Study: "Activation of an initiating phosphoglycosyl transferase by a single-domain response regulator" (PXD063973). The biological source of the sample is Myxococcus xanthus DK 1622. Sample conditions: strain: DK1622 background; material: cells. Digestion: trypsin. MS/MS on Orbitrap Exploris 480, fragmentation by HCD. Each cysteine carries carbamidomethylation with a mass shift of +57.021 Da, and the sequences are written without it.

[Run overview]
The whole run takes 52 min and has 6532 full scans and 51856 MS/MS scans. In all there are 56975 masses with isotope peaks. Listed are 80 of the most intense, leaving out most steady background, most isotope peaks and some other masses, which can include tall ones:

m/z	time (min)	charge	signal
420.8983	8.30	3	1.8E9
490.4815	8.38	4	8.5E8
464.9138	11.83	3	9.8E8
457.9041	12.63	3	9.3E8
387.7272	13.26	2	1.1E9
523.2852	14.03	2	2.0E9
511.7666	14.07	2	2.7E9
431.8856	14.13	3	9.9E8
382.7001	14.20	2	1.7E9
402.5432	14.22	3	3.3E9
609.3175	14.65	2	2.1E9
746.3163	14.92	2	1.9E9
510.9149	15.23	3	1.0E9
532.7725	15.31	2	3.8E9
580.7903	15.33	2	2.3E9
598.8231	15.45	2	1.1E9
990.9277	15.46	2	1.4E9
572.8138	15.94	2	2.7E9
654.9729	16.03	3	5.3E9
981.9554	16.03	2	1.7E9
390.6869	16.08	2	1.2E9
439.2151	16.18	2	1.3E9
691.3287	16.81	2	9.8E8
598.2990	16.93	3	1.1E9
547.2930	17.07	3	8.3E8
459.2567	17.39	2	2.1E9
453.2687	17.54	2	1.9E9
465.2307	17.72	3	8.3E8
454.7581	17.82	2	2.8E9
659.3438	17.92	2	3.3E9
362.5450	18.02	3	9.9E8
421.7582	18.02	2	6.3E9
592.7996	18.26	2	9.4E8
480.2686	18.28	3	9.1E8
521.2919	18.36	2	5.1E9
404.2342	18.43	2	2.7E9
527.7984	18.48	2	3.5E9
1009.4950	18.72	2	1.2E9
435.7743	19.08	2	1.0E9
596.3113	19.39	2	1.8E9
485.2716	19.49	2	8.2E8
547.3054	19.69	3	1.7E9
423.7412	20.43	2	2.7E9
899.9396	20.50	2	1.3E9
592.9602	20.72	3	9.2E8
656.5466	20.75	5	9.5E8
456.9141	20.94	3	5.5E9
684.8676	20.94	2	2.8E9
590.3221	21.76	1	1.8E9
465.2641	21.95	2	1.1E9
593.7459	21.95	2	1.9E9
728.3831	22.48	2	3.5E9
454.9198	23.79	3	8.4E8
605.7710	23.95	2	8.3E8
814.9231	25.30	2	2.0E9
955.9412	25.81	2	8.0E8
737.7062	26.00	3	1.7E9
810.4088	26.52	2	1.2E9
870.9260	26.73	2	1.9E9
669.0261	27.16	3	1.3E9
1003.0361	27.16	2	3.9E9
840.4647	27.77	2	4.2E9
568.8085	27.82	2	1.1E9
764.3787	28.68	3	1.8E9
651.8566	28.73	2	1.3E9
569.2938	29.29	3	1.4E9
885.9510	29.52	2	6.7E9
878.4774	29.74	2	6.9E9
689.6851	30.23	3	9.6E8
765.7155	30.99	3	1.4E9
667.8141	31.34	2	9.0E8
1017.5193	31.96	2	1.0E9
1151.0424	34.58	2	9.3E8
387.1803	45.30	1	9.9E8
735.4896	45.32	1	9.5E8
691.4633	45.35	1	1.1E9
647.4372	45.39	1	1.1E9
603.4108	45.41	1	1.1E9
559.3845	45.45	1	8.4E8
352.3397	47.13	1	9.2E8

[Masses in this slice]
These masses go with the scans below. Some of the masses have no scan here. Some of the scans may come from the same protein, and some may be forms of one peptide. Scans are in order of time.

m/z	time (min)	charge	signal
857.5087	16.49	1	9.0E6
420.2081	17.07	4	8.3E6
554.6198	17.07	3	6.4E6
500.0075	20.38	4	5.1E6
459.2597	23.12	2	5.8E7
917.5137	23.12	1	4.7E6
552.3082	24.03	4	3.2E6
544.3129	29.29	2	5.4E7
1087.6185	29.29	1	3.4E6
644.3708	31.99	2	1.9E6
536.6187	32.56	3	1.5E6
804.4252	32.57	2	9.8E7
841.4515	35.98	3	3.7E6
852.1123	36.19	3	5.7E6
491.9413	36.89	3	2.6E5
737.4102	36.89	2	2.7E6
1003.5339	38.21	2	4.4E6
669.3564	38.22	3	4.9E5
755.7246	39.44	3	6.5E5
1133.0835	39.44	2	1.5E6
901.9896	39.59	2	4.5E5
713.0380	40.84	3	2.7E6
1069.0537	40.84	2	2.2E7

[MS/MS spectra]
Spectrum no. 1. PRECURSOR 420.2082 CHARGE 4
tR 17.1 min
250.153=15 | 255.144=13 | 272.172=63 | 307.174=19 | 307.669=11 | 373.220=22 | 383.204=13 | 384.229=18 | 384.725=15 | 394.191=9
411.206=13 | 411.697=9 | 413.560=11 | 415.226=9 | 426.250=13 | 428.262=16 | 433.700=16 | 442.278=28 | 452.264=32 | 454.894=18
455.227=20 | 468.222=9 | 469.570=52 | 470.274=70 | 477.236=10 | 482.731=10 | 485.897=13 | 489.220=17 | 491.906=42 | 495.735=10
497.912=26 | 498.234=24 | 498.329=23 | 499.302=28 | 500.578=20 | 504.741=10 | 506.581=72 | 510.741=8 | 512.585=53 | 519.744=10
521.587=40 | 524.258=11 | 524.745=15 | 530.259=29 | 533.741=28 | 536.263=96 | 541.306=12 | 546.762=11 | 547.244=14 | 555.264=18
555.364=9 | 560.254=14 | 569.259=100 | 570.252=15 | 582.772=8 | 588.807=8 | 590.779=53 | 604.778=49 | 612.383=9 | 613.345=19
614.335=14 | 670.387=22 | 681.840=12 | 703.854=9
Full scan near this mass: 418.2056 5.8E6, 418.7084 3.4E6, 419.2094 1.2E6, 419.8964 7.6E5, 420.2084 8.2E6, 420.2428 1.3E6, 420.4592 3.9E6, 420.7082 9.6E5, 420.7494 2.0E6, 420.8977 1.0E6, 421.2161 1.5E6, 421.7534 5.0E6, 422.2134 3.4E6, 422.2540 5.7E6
Best hit: AAEGEKLGLTEAPTPR plus a calcium ion in place of two protons (+37.947 Da), site not determined, probability 90%
Annotated peaks: 255.14 -> y2-NH3 | 272.17 -> y2 | 373.22 -> y3 | 452.26 -> y4-H2O | 469.57 -> y13^3 | 470.27 -> y4 | 495.74 -> b10-H2O^2 | 504.74 -> b10^2 | 512.59 -> y14^3 | 536.26 -> y15^3 | 541.31 -> y5 | 560.25 -> b11-H2O^2 | 569.26 -> b11^2 | 604.78 -> b12^2 | 703.85 -> y13^2

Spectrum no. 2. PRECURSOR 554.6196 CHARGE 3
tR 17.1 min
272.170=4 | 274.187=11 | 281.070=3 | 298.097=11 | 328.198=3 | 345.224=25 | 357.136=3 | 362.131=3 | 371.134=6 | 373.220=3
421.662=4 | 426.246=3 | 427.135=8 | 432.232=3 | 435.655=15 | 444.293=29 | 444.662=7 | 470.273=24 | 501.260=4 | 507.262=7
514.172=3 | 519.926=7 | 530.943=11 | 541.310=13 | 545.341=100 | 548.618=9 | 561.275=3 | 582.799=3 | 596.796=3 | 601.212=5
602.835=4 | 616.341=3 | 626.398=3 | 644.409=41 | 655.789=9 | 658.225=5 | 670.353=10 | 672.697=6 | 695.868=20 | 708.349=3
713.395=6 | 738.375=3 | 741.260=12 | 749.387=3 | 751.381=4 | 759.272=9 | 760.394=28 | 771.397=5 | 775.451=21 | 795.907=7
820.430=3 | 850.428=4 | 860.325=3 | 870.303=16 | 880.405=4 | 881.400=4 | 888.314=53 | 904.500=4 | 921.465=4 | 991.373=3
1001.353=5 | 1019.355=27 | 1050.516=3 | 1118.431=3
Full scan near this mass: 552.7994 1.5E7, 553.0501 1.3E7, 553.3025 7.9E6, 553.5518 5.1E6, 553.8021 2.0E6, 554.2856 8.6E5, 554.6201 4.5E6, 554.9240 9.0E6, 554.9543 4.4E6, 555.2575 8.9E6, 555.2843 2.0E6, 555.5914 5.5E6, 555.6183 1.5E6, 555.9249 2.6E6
Against scan 1, the neutral mass is about 15.97 Da lighter. Shared peaks include scan 1's y2, y3, y4 and y5. Shifted by that mass, divided by the ion's charge: that scan's b11^2 to 561.28, b12^2 to 596.80, y13^2 to 695.87, y14^3 to 507.26, y15^3 to 530.94.
Best hit: AAEGEKLGLTEAPTPR and a sodium ion in place of a proton (+21.982 Da), position not fixed by the fragments, probability 90%
Annotated peaks: 272.17 -> y2 | 373.22 -> y3 | 470.27 -> y4 | 507.26 -> y14^3 | 530.94 -> y15^3 | 541.31 -> y5 | 548.62 -> parent-H2O^3 | 561.28 -> b11^2 | 596.80 -> b12^2 | 670.35 -> y6 | 695.87 -> y13^2 | 751.38 -> y14-H2O^2 | 760.39 -> y14^2 | 771.40 -> y7 | 795.91 -> y15^2

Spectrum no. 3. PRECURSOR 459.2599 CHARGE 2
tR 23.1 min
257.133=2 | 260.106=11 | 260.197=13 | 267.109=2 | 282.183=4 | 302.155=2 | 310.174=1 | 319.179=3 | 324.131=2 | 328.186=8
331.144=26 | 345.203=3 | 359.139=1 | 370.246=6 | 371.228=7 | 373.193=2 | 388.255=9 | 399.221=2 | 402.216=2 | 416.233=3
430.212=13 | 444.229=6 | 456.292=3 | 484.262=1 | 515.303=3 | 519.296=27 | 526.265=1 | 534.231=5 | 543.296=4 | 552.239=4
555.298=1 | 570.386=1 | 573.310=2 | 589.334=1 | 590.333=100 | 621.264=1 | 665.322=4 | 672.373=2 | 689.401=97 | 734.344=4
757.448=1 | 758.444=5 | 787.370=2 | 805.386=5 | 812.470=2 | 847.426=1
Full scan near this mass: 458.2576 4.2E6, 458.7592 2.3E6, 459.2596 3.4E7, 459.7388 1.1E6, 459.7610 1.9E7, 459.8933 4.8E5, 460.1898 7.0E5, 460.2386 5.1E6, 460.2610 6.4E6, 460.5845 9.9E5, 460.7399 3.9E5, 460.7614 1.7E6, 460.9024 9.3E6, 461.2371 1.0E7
Best hit: DLVAMQIK, probability 99%
Annotated peaks: 260.11 -> internal-MQ | 260.20 -> y2 | 302.16 -> internal-VAM | 310.17 -> b3-H2O | 328.19 -> b3 | 331.14 -> internal-AMQ | 345.20 -> y6^2 | 370.25 -> y3-H2O | 371.23 -> y3-NH3 | 373.19 -> internal-MQI | 388.26 -> y3 | 399.22 -> b4 | 430.21 -> internal-VAMQ | 444.23 -> internal-AMQI | 519.30 -> y4 | 573.31 -> y5-NH3 | 590.33 -> y5 | 672.37 -> y6-NH3 | 689.40 -> y6

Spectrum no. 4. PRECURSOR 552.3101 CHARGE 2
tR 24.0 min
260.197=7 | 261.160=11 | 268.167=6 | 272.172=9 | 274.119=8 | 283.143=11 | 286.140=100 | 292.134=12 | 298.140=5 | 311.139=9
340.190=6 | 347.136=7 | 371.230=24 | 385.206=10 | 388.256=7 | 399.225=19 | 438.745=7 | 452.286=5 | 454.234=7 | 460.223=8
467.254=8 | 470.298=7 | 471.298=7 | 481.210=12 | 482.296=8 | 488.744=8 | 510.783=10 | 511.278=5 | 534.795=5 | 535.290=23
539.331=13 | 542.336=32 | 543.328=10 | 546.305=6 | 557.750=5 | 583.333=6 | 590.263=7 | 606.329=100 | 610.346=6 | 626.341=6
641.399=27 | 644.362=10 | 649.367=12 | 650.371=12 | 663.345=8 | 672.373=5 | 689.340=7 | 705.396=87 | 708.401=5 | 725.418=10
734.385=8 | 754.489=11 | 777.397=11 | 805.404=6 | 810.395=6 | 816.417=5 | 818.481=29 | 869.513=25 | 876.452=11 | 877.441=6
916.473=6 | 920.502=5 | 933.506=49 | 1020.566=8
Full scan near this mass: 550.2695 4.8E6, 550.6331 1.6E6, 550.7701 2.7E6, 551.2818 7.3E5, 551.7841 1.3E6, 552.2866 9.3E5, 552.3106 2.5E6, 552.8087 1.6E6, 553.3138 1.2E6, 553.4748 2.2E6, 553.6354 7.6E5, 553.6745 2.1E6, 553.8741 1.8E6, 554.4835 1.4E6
Compared with scan 3, the neutral mass is about 186.10 Da heavier. Recurring here: that scan's y2 and y3. Shifted by that mass: that scan's y4 to 705.40 (y6 here).
Best hit: GLDLVAM[+15.9949]QIK, probability 99%
Annotated peaks: 260.20 -> y2 | 286.14 -> b3 | 347.14 -> internal-AM[+15.9949]Q | 371.23 -> y3-NH3 | 388.26 -> y3 | 399.23 -> b4 | 460.22 -> internal-AM[+15.9949]QI | 467.25 -> y8^2 | 535.29 -> y4 | 606.33 -> y5 | 641.40 -> y6-CH4SO | 705.40 -> y6 | 818.48 -> y7 | 869.51 -> y8-CH4SO | 916.47 -> y8-NH3 | 933.51 -> y8

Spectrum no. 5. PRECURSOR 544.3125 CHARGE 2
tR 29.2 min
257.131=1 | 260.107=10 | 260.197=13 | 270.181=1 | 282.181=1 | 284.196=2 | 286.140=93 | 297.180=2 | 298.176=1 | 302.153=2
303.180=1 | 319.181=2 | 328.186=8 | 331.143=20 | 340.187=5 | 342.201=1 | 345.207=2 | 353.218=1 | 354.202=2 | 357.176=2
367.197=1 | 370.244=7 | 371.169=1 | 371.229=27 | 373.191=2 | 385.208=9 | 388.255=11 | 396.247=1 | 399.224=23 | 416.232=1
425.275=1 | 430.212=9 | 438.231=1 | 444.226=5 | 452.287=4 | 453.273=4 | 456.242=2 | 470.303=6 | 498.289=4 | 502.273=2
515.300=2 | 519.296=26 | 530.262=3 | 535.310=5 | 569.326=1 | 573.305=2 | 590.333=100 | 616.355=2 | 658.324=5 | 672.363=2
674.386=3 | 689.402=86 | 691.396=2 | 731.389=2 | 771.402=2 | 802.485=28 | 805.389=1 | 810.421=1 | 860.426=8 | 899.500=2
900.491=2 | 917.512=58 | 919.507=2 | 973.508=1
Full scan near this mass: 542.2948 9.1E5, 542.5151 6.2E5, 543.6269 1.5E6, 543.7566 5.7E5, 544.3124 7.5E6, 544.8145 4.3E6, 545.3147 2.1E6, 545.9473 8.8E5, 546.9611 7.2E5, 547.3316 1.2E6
Compared with scan 4, this peptide measures about 16.00 Da lighter. The peaks in common include that scan's b3, b4, y2 and y3. Shifted by that mass: scan 4's y4 to 519.30, y5 to 590.33, y6 to 689.40, y7 to 802.49, y8 to 917.51.
Best hit: GLDLVAMQIK, probability 99%
Annotated peaks: 260.11 -> internal-MQ | 260.20 -> y2 | 284.20 -> internal-LVA | 286.14 -> b3 | 302.15 -> internal-VAM | 328.19 -> internal-DLV | 331.14 -> internal-AMQ | 342.20 -> internal-LDL | 345.21 -> y6^2 | 370.24 -> y3-H2O | 371.23 -> y3-NH3 | 373.19 -> internal-MQI | 388.26 -> y3 | 399.22 -> b4 | 430.21 -> internal-VAMQ | 444.23 -> internal-AMQI | 498.29 -> b5 | 502.27 -> y4-NH3 | 519.30 -> y4 | 535.31 -> parent-H2O^2 | 569.33 -> b6 | 573.31 -> y5-NH3 | 590.33 -> y5 | 689.40 -> y6 | 802.49 -> y7 | 810.42 -> b8-H2O | 899.50 -> y8-H2O | 900.49 -> y8-NH3 | 917.51 -> y8

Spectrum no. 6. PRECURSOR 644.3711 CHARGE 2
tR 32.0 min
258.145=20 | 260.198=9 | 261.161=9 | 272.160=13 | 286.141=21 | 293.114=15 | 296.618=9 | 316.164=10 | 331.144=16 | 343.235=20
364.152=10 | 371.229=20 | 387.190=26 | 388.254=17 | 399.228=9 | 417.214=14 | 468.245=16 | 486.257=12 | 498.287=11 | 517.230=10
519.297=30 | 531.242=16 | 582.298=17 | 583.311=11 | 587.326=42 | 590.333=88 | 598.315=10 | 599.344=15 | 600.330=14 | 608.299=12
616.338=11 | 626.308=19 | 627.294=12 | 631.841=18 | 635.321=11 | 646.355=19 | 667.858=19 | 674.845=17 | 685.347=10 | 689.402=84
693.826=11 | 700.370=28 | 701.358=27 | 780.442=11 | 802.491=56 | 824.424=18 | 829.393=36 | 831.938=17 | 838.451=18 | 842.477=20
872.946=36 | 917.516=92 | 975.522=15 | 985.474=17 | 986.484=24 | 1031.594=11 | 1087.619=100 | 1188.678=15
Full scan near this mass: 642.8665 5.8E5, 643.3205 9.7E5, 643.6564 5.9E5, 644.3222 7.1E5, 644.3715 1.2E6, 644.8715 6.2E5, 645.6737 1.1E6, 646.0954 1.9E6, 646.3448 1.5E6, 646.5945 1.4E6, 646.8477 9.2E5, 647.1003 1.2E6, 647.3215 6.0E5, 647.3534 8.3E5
Against scan 5, the neutral mass is about 200.12 Da heavier. The peaks in common include scan 5's y2, y3, y4, y5, y6, y7 and y8. Moved by the same mass: scan 5's b3 to 486.26 (b5 here), b4 to 599.34 (b6 here).
Best hit: VTGLDLVAMQIK, probability 99%
Annotated peaks: 258.15 -> b3 | 260.20 -> y2 | 272.16 -> internal-TGL | 286.14 -> internal-GLD | 331.14 -> internal-AMQ | 343.24 -> a4 | 371.23 -> b4 | 387.19 -> internal-TGLD | 388.25 -> y3 | 468.25 -> b5-H2O | 486.26 -> b5 | 519.30 -> y4 | 590.33 -> y5 | 599.34 -> b6 | 689.40 -> y6 | 802.49 -> y7 | 917.52 -> y8 | 1087.62 -> y10 | 1188.68 -> y11

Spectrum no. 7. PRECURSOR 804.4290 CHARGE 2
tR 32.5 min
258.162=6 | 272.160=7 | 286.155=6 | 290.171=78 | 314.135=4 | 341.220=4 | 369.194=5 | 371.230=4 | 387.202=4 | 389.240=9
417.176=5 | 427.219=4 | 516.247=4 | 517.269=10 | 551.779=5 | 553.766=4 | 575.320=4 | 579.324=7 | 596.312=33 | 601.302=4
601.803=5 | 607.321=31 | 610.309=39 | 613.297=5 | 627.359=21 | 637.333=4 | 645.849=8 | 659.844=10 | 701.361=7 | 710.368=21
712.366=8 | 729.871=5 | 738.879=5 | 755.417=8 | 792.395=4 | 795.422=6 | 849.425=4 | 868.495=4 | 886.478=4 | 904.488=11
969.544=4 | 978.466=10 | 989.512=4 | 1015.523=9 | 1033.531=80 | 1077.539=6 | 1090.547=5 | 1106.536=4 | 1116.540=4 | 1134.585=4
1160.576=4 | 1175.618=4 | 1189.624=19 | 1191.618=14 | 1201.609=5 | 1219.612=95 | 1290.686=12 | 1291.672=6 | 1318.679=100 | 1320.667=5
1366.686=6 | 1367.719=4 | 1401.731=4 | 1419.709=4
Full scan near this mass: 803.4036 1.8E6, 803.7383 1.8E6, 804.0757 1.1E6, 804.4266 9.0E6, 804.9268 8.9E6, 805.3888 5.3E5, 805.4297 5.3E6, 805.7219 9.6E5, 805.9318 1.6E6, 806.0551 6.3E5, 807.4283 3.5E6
Best hit: LQVEHPVTEWVTGL, probability 90%
Annotated peaks: 258.16 -> internal-WV-CO | 272.16 -> y3-H2O | 286.16 -> internal-WV | 290.17 -> y3 | 341.22 -> b3 | 369.19 -> internal-WVT-H2O | 371.23 -> y4-H2O | 387.20 -> internal-WVT | 389.24 -> y4 | 417.18 -> internal-TEW | 427.22 -> internal-PVTE | 516.25 -> internal-VTEW | 517.27 -> b9^2 | 575.32 -> y5 | 579.32 -> a5 | 601.30 -> b10-H2O^2 | 601.80 -> b10-H2O^2 13C | 607.32 -> b5 | 610.31 -> b10^2 | 613.30 -> internal-PVTEW | 659.84 -> b11^2 | 701.36 -> b12-H2O^2 | 710.37 -> b12^2 | 712.37 -> internal-PVTEWV | 729.87 -> b13-H2O^2 | 738.88 -> b13^2 | 795.42 -> parent-H2O^2 | 886.48 -> b8-H2O | 904.49 -> b8 | 1015.52 -> b9-H2O | 1033.53 -> b9 | 1191.62 -> a10 | 1201.61 -> b10-H2O | 1219.61 -> b10 | 1290.69 -> a11 | 1318.68 -> b11

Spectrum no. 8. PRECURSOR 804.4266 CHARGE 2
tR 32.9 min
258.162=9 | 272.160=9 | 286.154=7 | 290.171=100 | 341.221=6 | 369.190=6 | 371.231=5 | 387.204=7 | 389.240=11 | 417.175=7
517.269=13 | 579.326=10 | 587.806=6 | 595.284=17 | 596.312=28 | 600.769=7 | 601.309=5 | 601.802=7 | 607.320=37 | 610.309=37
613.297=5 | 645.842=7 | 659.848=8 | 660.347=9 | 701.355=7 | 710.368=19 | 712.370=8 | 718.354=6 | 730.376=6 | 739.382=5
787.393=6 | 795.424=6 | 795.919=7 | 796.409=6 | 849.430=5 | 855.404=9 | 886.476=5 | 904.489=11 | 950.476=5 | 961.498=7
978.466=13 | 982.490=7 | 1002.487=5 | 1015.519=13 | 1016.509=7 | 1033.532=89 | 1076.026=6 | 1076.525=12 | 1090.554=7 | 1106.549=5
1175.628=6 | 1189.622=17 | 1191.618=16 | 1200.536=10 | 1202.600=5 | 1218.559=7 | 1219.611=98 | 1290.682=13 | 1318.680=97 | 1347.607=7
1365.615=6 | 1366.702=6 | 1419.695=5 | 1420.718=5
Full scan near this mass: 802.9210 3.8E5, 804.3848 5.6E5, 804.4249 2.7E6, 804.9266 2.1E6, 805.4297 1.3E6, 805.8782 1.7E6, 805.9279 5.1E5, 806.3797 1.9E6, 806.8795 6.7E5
Same precursor as scan 7 and at about the same time. The peaks in common include that scan's b9^2, b10, b10^2, b11, b11^2, b12^2, y3 and y4.
Best hit: LQVEHPVTEWVTGL, probability 99%
Annotated peaks: 258.16 -> internal-WV-CO | 272.16 -> y3-H2O | 286.15 -> internal-WV | 290.17 -> y3 | 341.22 -> b3 | 369.19 -> internal-WVT-H2O | 371.23 -> y4-H2O | 387.20 -> internal-WVT | 389.24 -> y4 | 417.18 -> internal-TEW | 517.27 -> b9^2 | 579.33 -> a5 | 601.31 -> b10-H2O^2 | 601.80 -> b10-NH3^2 | 607.32 -> b5 | 610.31 -> b10^2 | 613.30 -> internal-PVTEW | 659.85 -> b11^2 | 660.35 -> b11^2 13C | 701.36 -> b12-H2O^2 | 710.37 -> b12^2 | 712.37 -> internal-PVTEWV | 787.39 -> y7-H2O | 795.42 -> parent-H2O^2 | 795.92 -> parent-NH3^2 | 886.48 -> b8-H2O | 904.49 -> b8 | 1015.52 -> b9-H2O | 1016.51 -> b9-NH3 | 1033.53 -> b9 | 1191.62 -> a10 | 1219.61 -> b10 | 1290.68 -> a11 | 1318.68 -> b11 | 1366.70 -> y12

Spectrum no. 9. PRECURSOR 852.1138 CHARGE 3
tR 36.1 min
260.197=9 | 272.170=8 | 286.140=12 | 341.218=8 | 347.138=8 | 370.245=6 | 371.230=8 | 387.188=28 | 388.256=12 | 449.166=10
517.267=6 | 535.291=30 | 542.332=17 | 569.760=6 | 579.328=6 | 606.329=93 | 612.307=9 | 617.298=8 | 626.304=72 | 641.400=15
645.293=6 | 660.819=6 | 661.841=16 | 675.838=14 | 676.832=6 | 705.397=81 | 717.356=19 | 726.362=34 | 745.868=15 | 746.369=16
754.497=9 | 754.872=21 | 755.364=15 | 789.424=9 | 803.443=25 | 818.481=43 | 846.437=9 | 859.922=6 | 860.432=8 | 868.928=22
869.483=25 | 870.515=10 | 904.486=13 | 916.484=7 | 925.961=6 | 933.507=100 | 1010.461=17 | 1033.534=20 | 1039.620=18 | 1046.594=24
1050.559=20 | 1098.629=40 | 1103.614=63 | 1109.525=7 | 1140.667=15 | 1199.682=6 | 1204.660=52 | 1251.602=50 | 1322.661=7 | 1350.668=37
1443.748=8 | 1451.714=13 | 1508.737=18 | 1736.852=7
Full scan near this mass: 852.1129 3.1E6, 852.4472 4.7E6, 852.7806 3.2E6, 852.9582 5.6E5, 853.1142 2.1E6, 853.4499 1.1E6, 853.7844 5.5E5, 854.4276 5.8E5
Against scan 4, this peptide measures about 1450.71 Da heavier. Shared peaks include that scan's y2, y3, y4, y5, y6, y7 and y8. Shifted by that mass: scan 4's b3 to 1736.85 (b15 here).
Best hit: LQVEHPVTEW[+31.9898]VTGLDLVAM[+15.9949]QIK, probability 90%
Annotated peaks: 260.20 -> y2 | 286.14 -> internal-GLD | 341.22 -> b3 | 347.14 -> internal-AM[+15.9949]Q | 370.25 -> y3-H2O | 371.23 -> y3-NH3 | 387.19 -> internal-TGLD | 388.26 -> y3 | 449.17 -> internal-TEW[+31.9898] | 517.27 -> b9^2 | 535.29 -> y4 | 542.33 -> y5-CH4SO | 606.33 -> y5 | 617.30 -> b10-H2O^2 | 626.30 -> b10^2 | 641.40 -> y6-CH4SO | 645.29 -> internal-PVTEW[+31.9898] | 675.84 -> b11^2 | 705.40 -> y6 | 717.36 -> b12-H2O^2 | 726.36 -> b12^2 | 745.87 -> b13-H2O^2 | 746.37 -> b13-H2O^2 13C | 754.87 -> b13^2 | 803.44 -> b7 | 818.48 -> y7 | 846.44 -> parent-NH3^3 | 859.92 -> b15-H2O^2 | 860.43 -> b15-H2O^2 13C | 868.93 -> b15^2 | 904.49 -> b8 | 916.48 -> y8-NH3 | 933.51 -> y8 | 1033.53 -> b9 | 1039.62 -> y10-CH4SO | 1046.59 -> y9 | 1103.61 -> y10 | 1140.67 -> y11-CH4SO | 1204.66 -> y11 | 1251.60 -> b10 | 1350.67 -> b11 | 1451.71 -> b12 | 1508.74 -> b13 | 1736.85 -> b15

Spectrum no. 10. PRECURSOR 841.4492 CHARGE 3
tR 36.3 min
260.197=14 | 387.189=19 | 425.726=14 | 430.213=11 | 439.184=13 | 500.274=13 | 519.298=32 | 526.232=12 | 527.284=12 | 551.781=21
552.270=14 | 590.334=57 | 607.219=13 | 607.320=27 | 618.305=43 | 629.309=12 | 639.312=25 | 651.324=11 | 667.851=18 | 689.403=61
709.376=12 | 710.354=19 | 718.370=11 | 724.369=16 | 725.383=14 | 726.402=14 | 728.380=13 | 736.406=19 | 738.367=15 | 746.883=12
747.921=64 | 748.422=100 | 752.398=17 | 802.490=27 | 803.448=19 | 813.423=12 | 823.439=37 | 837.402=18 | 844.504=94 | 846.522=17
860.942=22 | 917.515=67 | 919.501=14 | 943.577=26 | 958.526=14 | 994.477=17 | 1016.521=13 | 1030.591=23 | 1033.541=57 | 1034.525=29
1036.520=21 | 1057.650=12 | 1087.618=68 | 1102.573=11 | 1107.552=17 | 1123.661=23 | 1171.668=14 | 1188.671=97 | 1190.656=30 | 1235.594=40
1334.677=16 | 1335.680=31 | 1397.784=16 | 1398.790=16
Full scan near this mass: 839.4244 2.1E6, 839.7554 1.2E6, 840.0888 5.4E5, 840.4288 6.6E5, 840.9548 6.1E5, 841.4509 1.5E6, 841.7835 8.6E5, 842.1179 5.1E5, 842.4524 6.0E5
Compared with scan 9, this peptide measures about 31.99 Da lighter. Recurring here: scan 9's b7, b9 and y2.
Best hit: LQVEHPVTEW[+15.9949]VTGLDLVAMQIK, probability 90%
Annotated peaks: 260.20 -> y2 | 387.19 -> internal-TGLD | 430.21 -> internal-VAMQ | 519.30 -> y4 | 590.33 -> y5 | 607.32 -> b5 | 618.31 -> b10^2 | 667.85 -> b11^2 | 689.40 -> y6 | 718.37 -> b12^2 | 736.41 -> y13-H2O^2 | 738.37 -> b13-NH3^2 | 746.88 -> b13^2 | 802.49 -> y7 | 803.45 -> b7 | 860.94 -> b15^2 | 917.52 -> y8 | 958.53 -> y17^2 | 1016.52 -> b9-NH3 | 1030.59 -> y9 | 1033.54 -> b9 | 1087.62 -> y10 | 1188.67 -> y11 | 1235.59 -> b10 | 1334.68 -> b11

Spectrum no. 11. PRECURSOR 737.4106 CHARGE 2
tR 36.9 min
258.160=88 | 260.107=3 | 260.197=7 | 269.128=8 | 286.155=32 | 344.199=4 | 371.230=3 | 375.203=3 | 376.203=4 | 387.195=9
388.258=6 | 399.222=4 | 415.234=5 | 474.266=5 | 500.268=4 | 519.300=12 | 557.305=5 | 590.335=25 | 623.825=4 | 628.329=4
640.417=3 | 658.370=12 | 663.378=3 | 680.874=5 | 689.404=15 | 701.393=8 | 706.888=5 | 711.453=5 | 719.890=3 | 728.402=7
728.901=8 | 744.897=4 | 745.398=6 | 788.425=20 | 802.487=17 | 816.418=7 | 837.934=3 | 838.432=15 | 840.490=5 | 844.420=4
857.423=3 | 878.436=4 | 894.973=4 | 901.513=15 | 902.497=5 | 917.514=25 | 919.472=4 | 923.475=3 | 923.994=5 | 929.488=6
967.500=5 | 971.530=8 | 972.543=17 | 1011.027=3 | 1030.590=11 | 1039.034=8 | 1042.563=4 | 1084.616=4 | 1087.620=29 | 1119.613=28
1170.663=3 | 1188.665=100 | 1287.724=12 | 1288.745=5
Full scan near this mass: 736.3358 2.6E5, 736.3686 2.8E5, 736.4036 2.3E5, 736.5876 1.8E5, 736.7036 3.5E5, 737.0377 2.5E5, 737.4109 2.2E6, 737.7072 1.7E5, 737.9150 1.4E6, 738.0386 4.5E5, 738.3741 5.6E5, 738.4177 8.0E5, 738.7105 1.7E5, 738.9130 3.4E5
Against scan 6, this peptide measures about 186.08 Da heavier. Recurring here: scan 6's y3, y4, y5, y6, y7, y8, y10 and y11. Moved by the same mass: that scan's b4 to 557.31 (b5 here).
Best hit: WVTGLDLVAMQIK, probability 99%
Annotated peaks: 258.16 -> a2 | 260.11 -> internal-MQ | 260.20 -> y2 | 286.16 -> b2 | 371.23 -> y3-NH3 | 388.26 -> y3 | 399.22 -> internal-GLDL | 519.30 -> y4 | 557.31 -> b5 | 590.34 -> y5 | 689.40 -> y6 | 728.40 -> parent-H2O^2 | 728.90 -> parent-NH3^2 | 802.49 -> y7 | 917.51 -> y8 | 1030.59 -> y9 | 1087.62 -> y10 | 1170.66 -> y11-H2O | 1188.67 -> y11 | 1287.72 -> y12

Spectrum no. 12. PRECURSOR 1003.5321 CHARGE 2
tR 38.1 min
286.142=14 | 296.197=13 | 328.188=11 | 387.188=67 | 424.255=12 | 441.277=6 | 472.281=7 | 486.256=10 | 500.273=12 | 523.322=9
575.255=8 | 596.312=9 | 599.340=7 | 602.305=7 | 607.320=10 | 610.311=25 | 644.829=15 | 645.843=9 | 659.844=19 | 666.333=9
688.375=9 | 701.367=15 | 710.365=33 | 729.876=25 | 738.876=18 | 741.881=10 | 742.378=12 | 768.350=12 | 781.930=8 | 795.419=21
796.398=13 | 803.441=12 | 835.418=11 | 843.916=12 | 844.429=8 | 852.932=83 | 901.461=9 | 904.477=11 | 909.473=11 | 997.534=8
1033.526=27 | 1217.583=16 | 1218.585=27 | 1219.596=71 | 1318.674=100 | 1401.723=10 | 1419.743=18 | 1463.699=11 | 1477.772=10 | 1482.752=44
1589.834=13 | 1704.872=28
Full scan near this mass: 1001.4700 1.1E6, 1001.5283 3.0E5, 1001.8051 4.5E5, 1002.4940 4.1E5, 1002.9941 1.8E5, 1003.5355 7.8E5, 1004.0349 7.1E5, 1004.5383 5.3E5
Against scan 7, the neutral mass is about 398.21 Da heavier. Recurring here: that scan's b8, b9, b10, b10^2, b11, b11^2, b12^2 and b13^2. Moved by the same mass: scan 7's y3 to 688.38 (y7 here).
Best hit: LQVEHPVTEWVTGLDLVA, probability 99%
Annotated peaks: 286.14 -> internal-GLD | 328.19 -> internal-DLV | 387.19 -> internal-TGLD | 607.32 -> b5 | 610.31 -> b10^2 | 659.84 -> b11^2 | 688.38 -> y7 | 701.37 -> b12-H2O^2 | 710.37 -> b12^2 | 729.88 -> b13-H2O^2 | 738.88 -> b13^2 | 795.42 -> b14^2 | 803.44 -> b7 | 843.92 -> b15-H2O^2 | 844.43 -> b15-NH3^2 | 852.93 -> b15^2 | 904.48 -> b8 | 909.47 -> b16^2 | 1033.53 -> b9 | 1219.60 -> b10 | 1318.67 -> b11 | 1401.72 -> b12-H2O | 1419.74 -> b12 | 1589.83 -> b14 | 1704.87 -> b15

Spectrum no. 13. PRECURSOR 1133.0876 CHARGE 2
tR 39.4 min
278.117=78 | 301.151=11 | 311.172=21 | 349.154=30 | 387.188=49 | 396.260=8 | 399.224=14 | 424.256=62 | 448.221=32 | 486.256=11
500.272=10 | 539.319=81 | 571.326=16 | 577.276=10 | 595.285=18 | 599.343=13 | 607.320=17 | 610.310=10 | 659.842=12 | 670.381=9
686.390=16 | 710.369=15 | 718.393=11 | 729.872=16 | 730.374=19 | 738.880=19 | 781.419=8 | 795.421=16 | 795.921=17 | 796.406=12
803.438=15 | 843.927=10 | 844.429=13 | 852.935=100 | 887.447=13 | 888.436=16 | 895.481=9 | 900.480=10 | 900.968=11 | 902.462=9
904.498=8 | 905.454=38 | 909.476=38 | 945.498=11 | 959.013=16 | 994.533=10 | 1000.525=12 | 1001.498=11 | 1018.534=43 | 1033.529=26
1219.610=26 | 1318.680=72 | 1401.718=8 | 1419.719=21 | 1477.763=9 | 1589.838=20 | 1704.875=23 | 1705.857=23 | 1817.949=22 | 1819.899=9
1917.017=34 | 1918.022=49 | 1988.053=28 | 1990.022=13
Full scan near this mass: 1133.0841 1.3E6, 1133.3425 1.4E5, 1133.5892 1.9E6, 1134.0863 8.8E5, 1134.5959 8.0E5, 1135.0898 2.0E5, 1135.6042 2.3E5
Compared with scan 12, this peptide measures about 259.11 Da heavier. The peaks in common include scan 12's b12, b12^2, b13^2, b14, b14^2, b15, b15^2 and b16^2.
Best hit: LQVEHPVTEWVTGLDLVAMQ, probability 99%
Annotated peaks: 278.12 -> y2 | 349.15 -> y3 | 387.19 -> internal-TGLD | 399.22 -> internal-GLDL | 448.22 -> y4 | 607.32 -> b5 | 610.31 -> b10^2 | 659.84 -> b11^2 | 710.37 -> b12^2 | 729.87 -> b13-H2O^2 | 730.37 -> b13-NH3^2 | 738.88 -> b13^2 | 795.42 -> b14^2 | 795.92 -> b14^2 13C | 803.44 -> b7 | 843.93 -> b15-H2O^2 | 844.43 -> b15-NH3^2 | 852.94 -> b15^2 | 900.48 -> b16-H2O^2 | 900.97 -> b16-NH3^2 | 904.50 -> b8 | 909.48 -> b16^2 | 959.01 -> b17^2 | 994.53 -> b18^2 | 1033.53 -> b9 | 1219.61 -> b10 | 1318.68 -> b11 | 1401.72 -> b12-H2O | 1419.72 -> b12 | 1589.84 -> b14 | 1704.88 -> b15 | 1817.95 -> b16 | 1917.02 -> b17 | 1918.02 -> b17 13C | 1988.05 -> b18

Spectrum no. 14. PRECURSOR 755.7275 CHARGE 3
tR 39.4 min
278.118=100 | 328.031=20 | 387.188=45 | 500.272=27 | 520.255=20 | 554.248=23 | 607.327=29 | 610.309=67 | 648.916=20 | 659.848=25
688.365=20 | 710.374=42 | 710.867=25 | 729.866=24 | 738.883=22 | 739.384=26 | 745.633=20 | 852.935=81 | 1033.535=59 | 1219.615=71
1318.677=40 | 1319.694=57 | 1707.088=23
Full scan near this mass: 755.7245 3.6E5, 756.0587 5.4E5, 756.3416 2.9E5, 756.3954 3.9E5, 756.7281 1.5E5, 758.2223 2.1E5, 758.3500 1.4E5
Same neutral mass as scan 13, in a different charge state and at about the same time. Recurring here: that scan's b10, b10^2, b11, b11^2, b12^2, b13^2, b15^2 and y2.
Best hit: LQVEHPVTEWVTGLDLVAMQ, probability 90%
Annotated peaks: 278.12 -> y2 | 387.19 -> internal-TGLD | 607.33 -> b5 | 610.31 -> b10^2 | 659.85 -> b11^2 | 710.37 -> b12^2 | 729.87 -> b13-H2O^2 | 738.88 -> b13^2 | 739.38 -> b13^2 13C | 852.94 -> b15^2 | 1033.54 -> b9 | 1219.62 -> b10 | 1318.68 -> b11

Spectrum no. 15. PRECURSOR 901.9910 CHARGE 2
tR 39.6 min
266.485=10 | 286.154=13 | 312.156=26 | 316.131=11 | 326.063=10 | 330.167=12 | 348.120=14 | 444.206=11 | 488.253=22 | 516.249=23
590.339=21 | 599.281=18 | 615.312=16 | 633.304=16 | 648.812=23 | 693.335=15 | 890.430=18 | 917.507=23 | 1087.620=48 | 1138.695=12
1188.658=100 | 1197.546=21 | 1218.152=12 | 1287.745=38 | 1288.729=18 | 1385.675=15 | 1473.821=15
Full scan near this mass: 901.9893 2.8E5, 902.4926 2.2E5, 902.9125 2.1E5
Compared with scan 11, the neutral mass is about 329.16 Da heavier. Recurring here: that scan's y5, y8, y10, y11 and y12. Shifted by that mass: that scan's b2 to 615.31 (b5 here).
Best hit: VTEWVTGLDLVAMQIK, probability 90%
Annotated peaks: 286.15 -> internal-WV | 312.16 -> b3-H2O | 316.13 -> internal-EW | 330.17 -> b3 | 488.25 -> a4 | 516.25 -> b4 | 590.34 -> y5 | 615.31 -> b5 | 917.51 -> y8 | 1087.62 -> y10 | 1188.66 -> y11 | 1287.75 -> y12 | 1473.82 -> y13

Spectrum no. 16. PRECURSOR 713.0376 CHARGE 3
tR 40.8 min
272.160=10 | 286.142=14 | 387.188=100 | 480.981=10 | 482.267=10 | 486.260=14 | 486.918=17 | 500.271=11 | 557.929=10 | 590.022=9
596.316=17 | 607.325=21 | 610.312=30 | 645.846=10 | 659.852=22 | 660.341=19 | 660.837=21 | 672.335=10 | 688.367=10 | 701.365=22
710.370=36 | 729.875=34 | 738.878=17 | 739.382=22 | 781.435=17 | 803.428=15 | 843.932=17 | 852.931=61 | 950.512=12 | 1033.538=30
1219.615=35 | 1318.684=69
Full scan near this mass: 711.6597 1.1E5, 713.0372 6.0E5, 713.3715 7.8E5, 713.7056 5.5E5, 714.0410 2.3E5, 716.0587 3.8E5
Against scan 13, the neutral mass is about 128.07 Da lighter. Shared peaks include scan 13's b9, b10, b10^2, b11, b11^2, b12^2, b13^2 and b15^2.
Best hit: LQVEHPVTEWVTGLDLVAM, probability 90%
Annotated peaks: 272.16 -> internal-TGL | 286.14 -> internal-GLD | 387.19 -> internal-TGLD | 607.33 -> b5 | 610.31 -> b10^2 | 659.85 -> b11^2 | 701.37 -> b12-H2O^2 | 710.37 -> b12^2 | 729.88 -> b13-H2O^2 | 738.88 -> b13^2 | 739.38 -> b13^2 13C | 803.43 -> b7 | 843.93 -> b15-H2O^2 | 852.93 -> b15^2 | 950.51 -> b17-NH3^2 | 1033.54 -> b9 | 1219.62 -> b10 | 1318.68 -> b11

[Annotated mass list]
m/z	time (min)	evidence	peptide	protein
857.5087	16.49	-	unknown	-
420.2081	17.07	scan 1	AAEGEKLGLTEAPTPR, carrying a calcium ion in place of two protons (+37.947 Da) at an undetermined site	pccA
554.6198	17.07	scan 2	AAEGEKLGLTEAPTPR and a sodium ion in place of a proton (+21.982 Da), position not fixed by the fragments	pccA
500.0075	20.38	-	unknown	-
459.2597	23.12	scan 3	DLVAMQIK	pccA
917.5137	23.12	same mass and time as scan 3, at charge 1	DLVAMQIK	pccA
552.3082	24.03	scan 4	GLDLVAM[+15.9949]QIK	pccA
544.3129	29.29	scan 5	GLDLVAMQIK	pccA
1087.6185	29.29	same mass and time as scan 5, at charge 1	GLDLVAMQIK	pccA
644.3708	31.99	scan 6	VTGLDLVAMQIK	pccA
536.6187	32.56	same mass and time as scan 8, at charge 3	LQVEHPVTEWVTGL	pccA
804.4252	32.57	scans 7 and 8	LQVEHPVTEWVTGL	pccA
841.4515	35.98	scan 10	LQVEHPVTEW[+15.9949]VTGLDLVAMQIK	pccA
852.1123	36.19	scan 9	LQVEHPVTEW[+31.9898]VTGLDLVAM[+15.9949]QIK	pccA
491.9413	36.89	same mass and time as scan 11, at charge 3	WVTGLDLVAMQIK	pccA
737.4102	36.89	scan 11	WVTGLDLVAMQIK	pccA
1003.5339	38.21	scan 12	LQVEHPVTEWVTGLDLVA	pccA
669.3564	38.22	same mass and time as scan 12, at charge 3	LQVEHPVTEWVTGLDLVA	pccA
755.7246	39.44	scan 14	LQVEHPVTEWVTGLDLVAMQ	pccA
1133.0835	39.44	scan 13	LQVEHPVTEWVTGLDLVAMQ	pccA
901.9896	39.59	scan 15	VTEWVTGLDLVAMQIK	pccA
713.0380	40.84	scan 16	LQVEHPVTEWVTGLDLVAM	pccA
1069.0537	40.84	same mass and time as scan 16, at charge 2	LQVEHPVTEWVTGLDLVAM	pccA

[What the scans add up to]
- Scans 1, 2, 3, 4, 5, 6, 7, 8, 9, 10, 11, 12, 13, 14, 15 and 16: 11 peptides of Propionyl-CoA carboxylase, alpha subunit (pccA, Q1DDA2). These scans cover residues 295-332 of its 505 residues.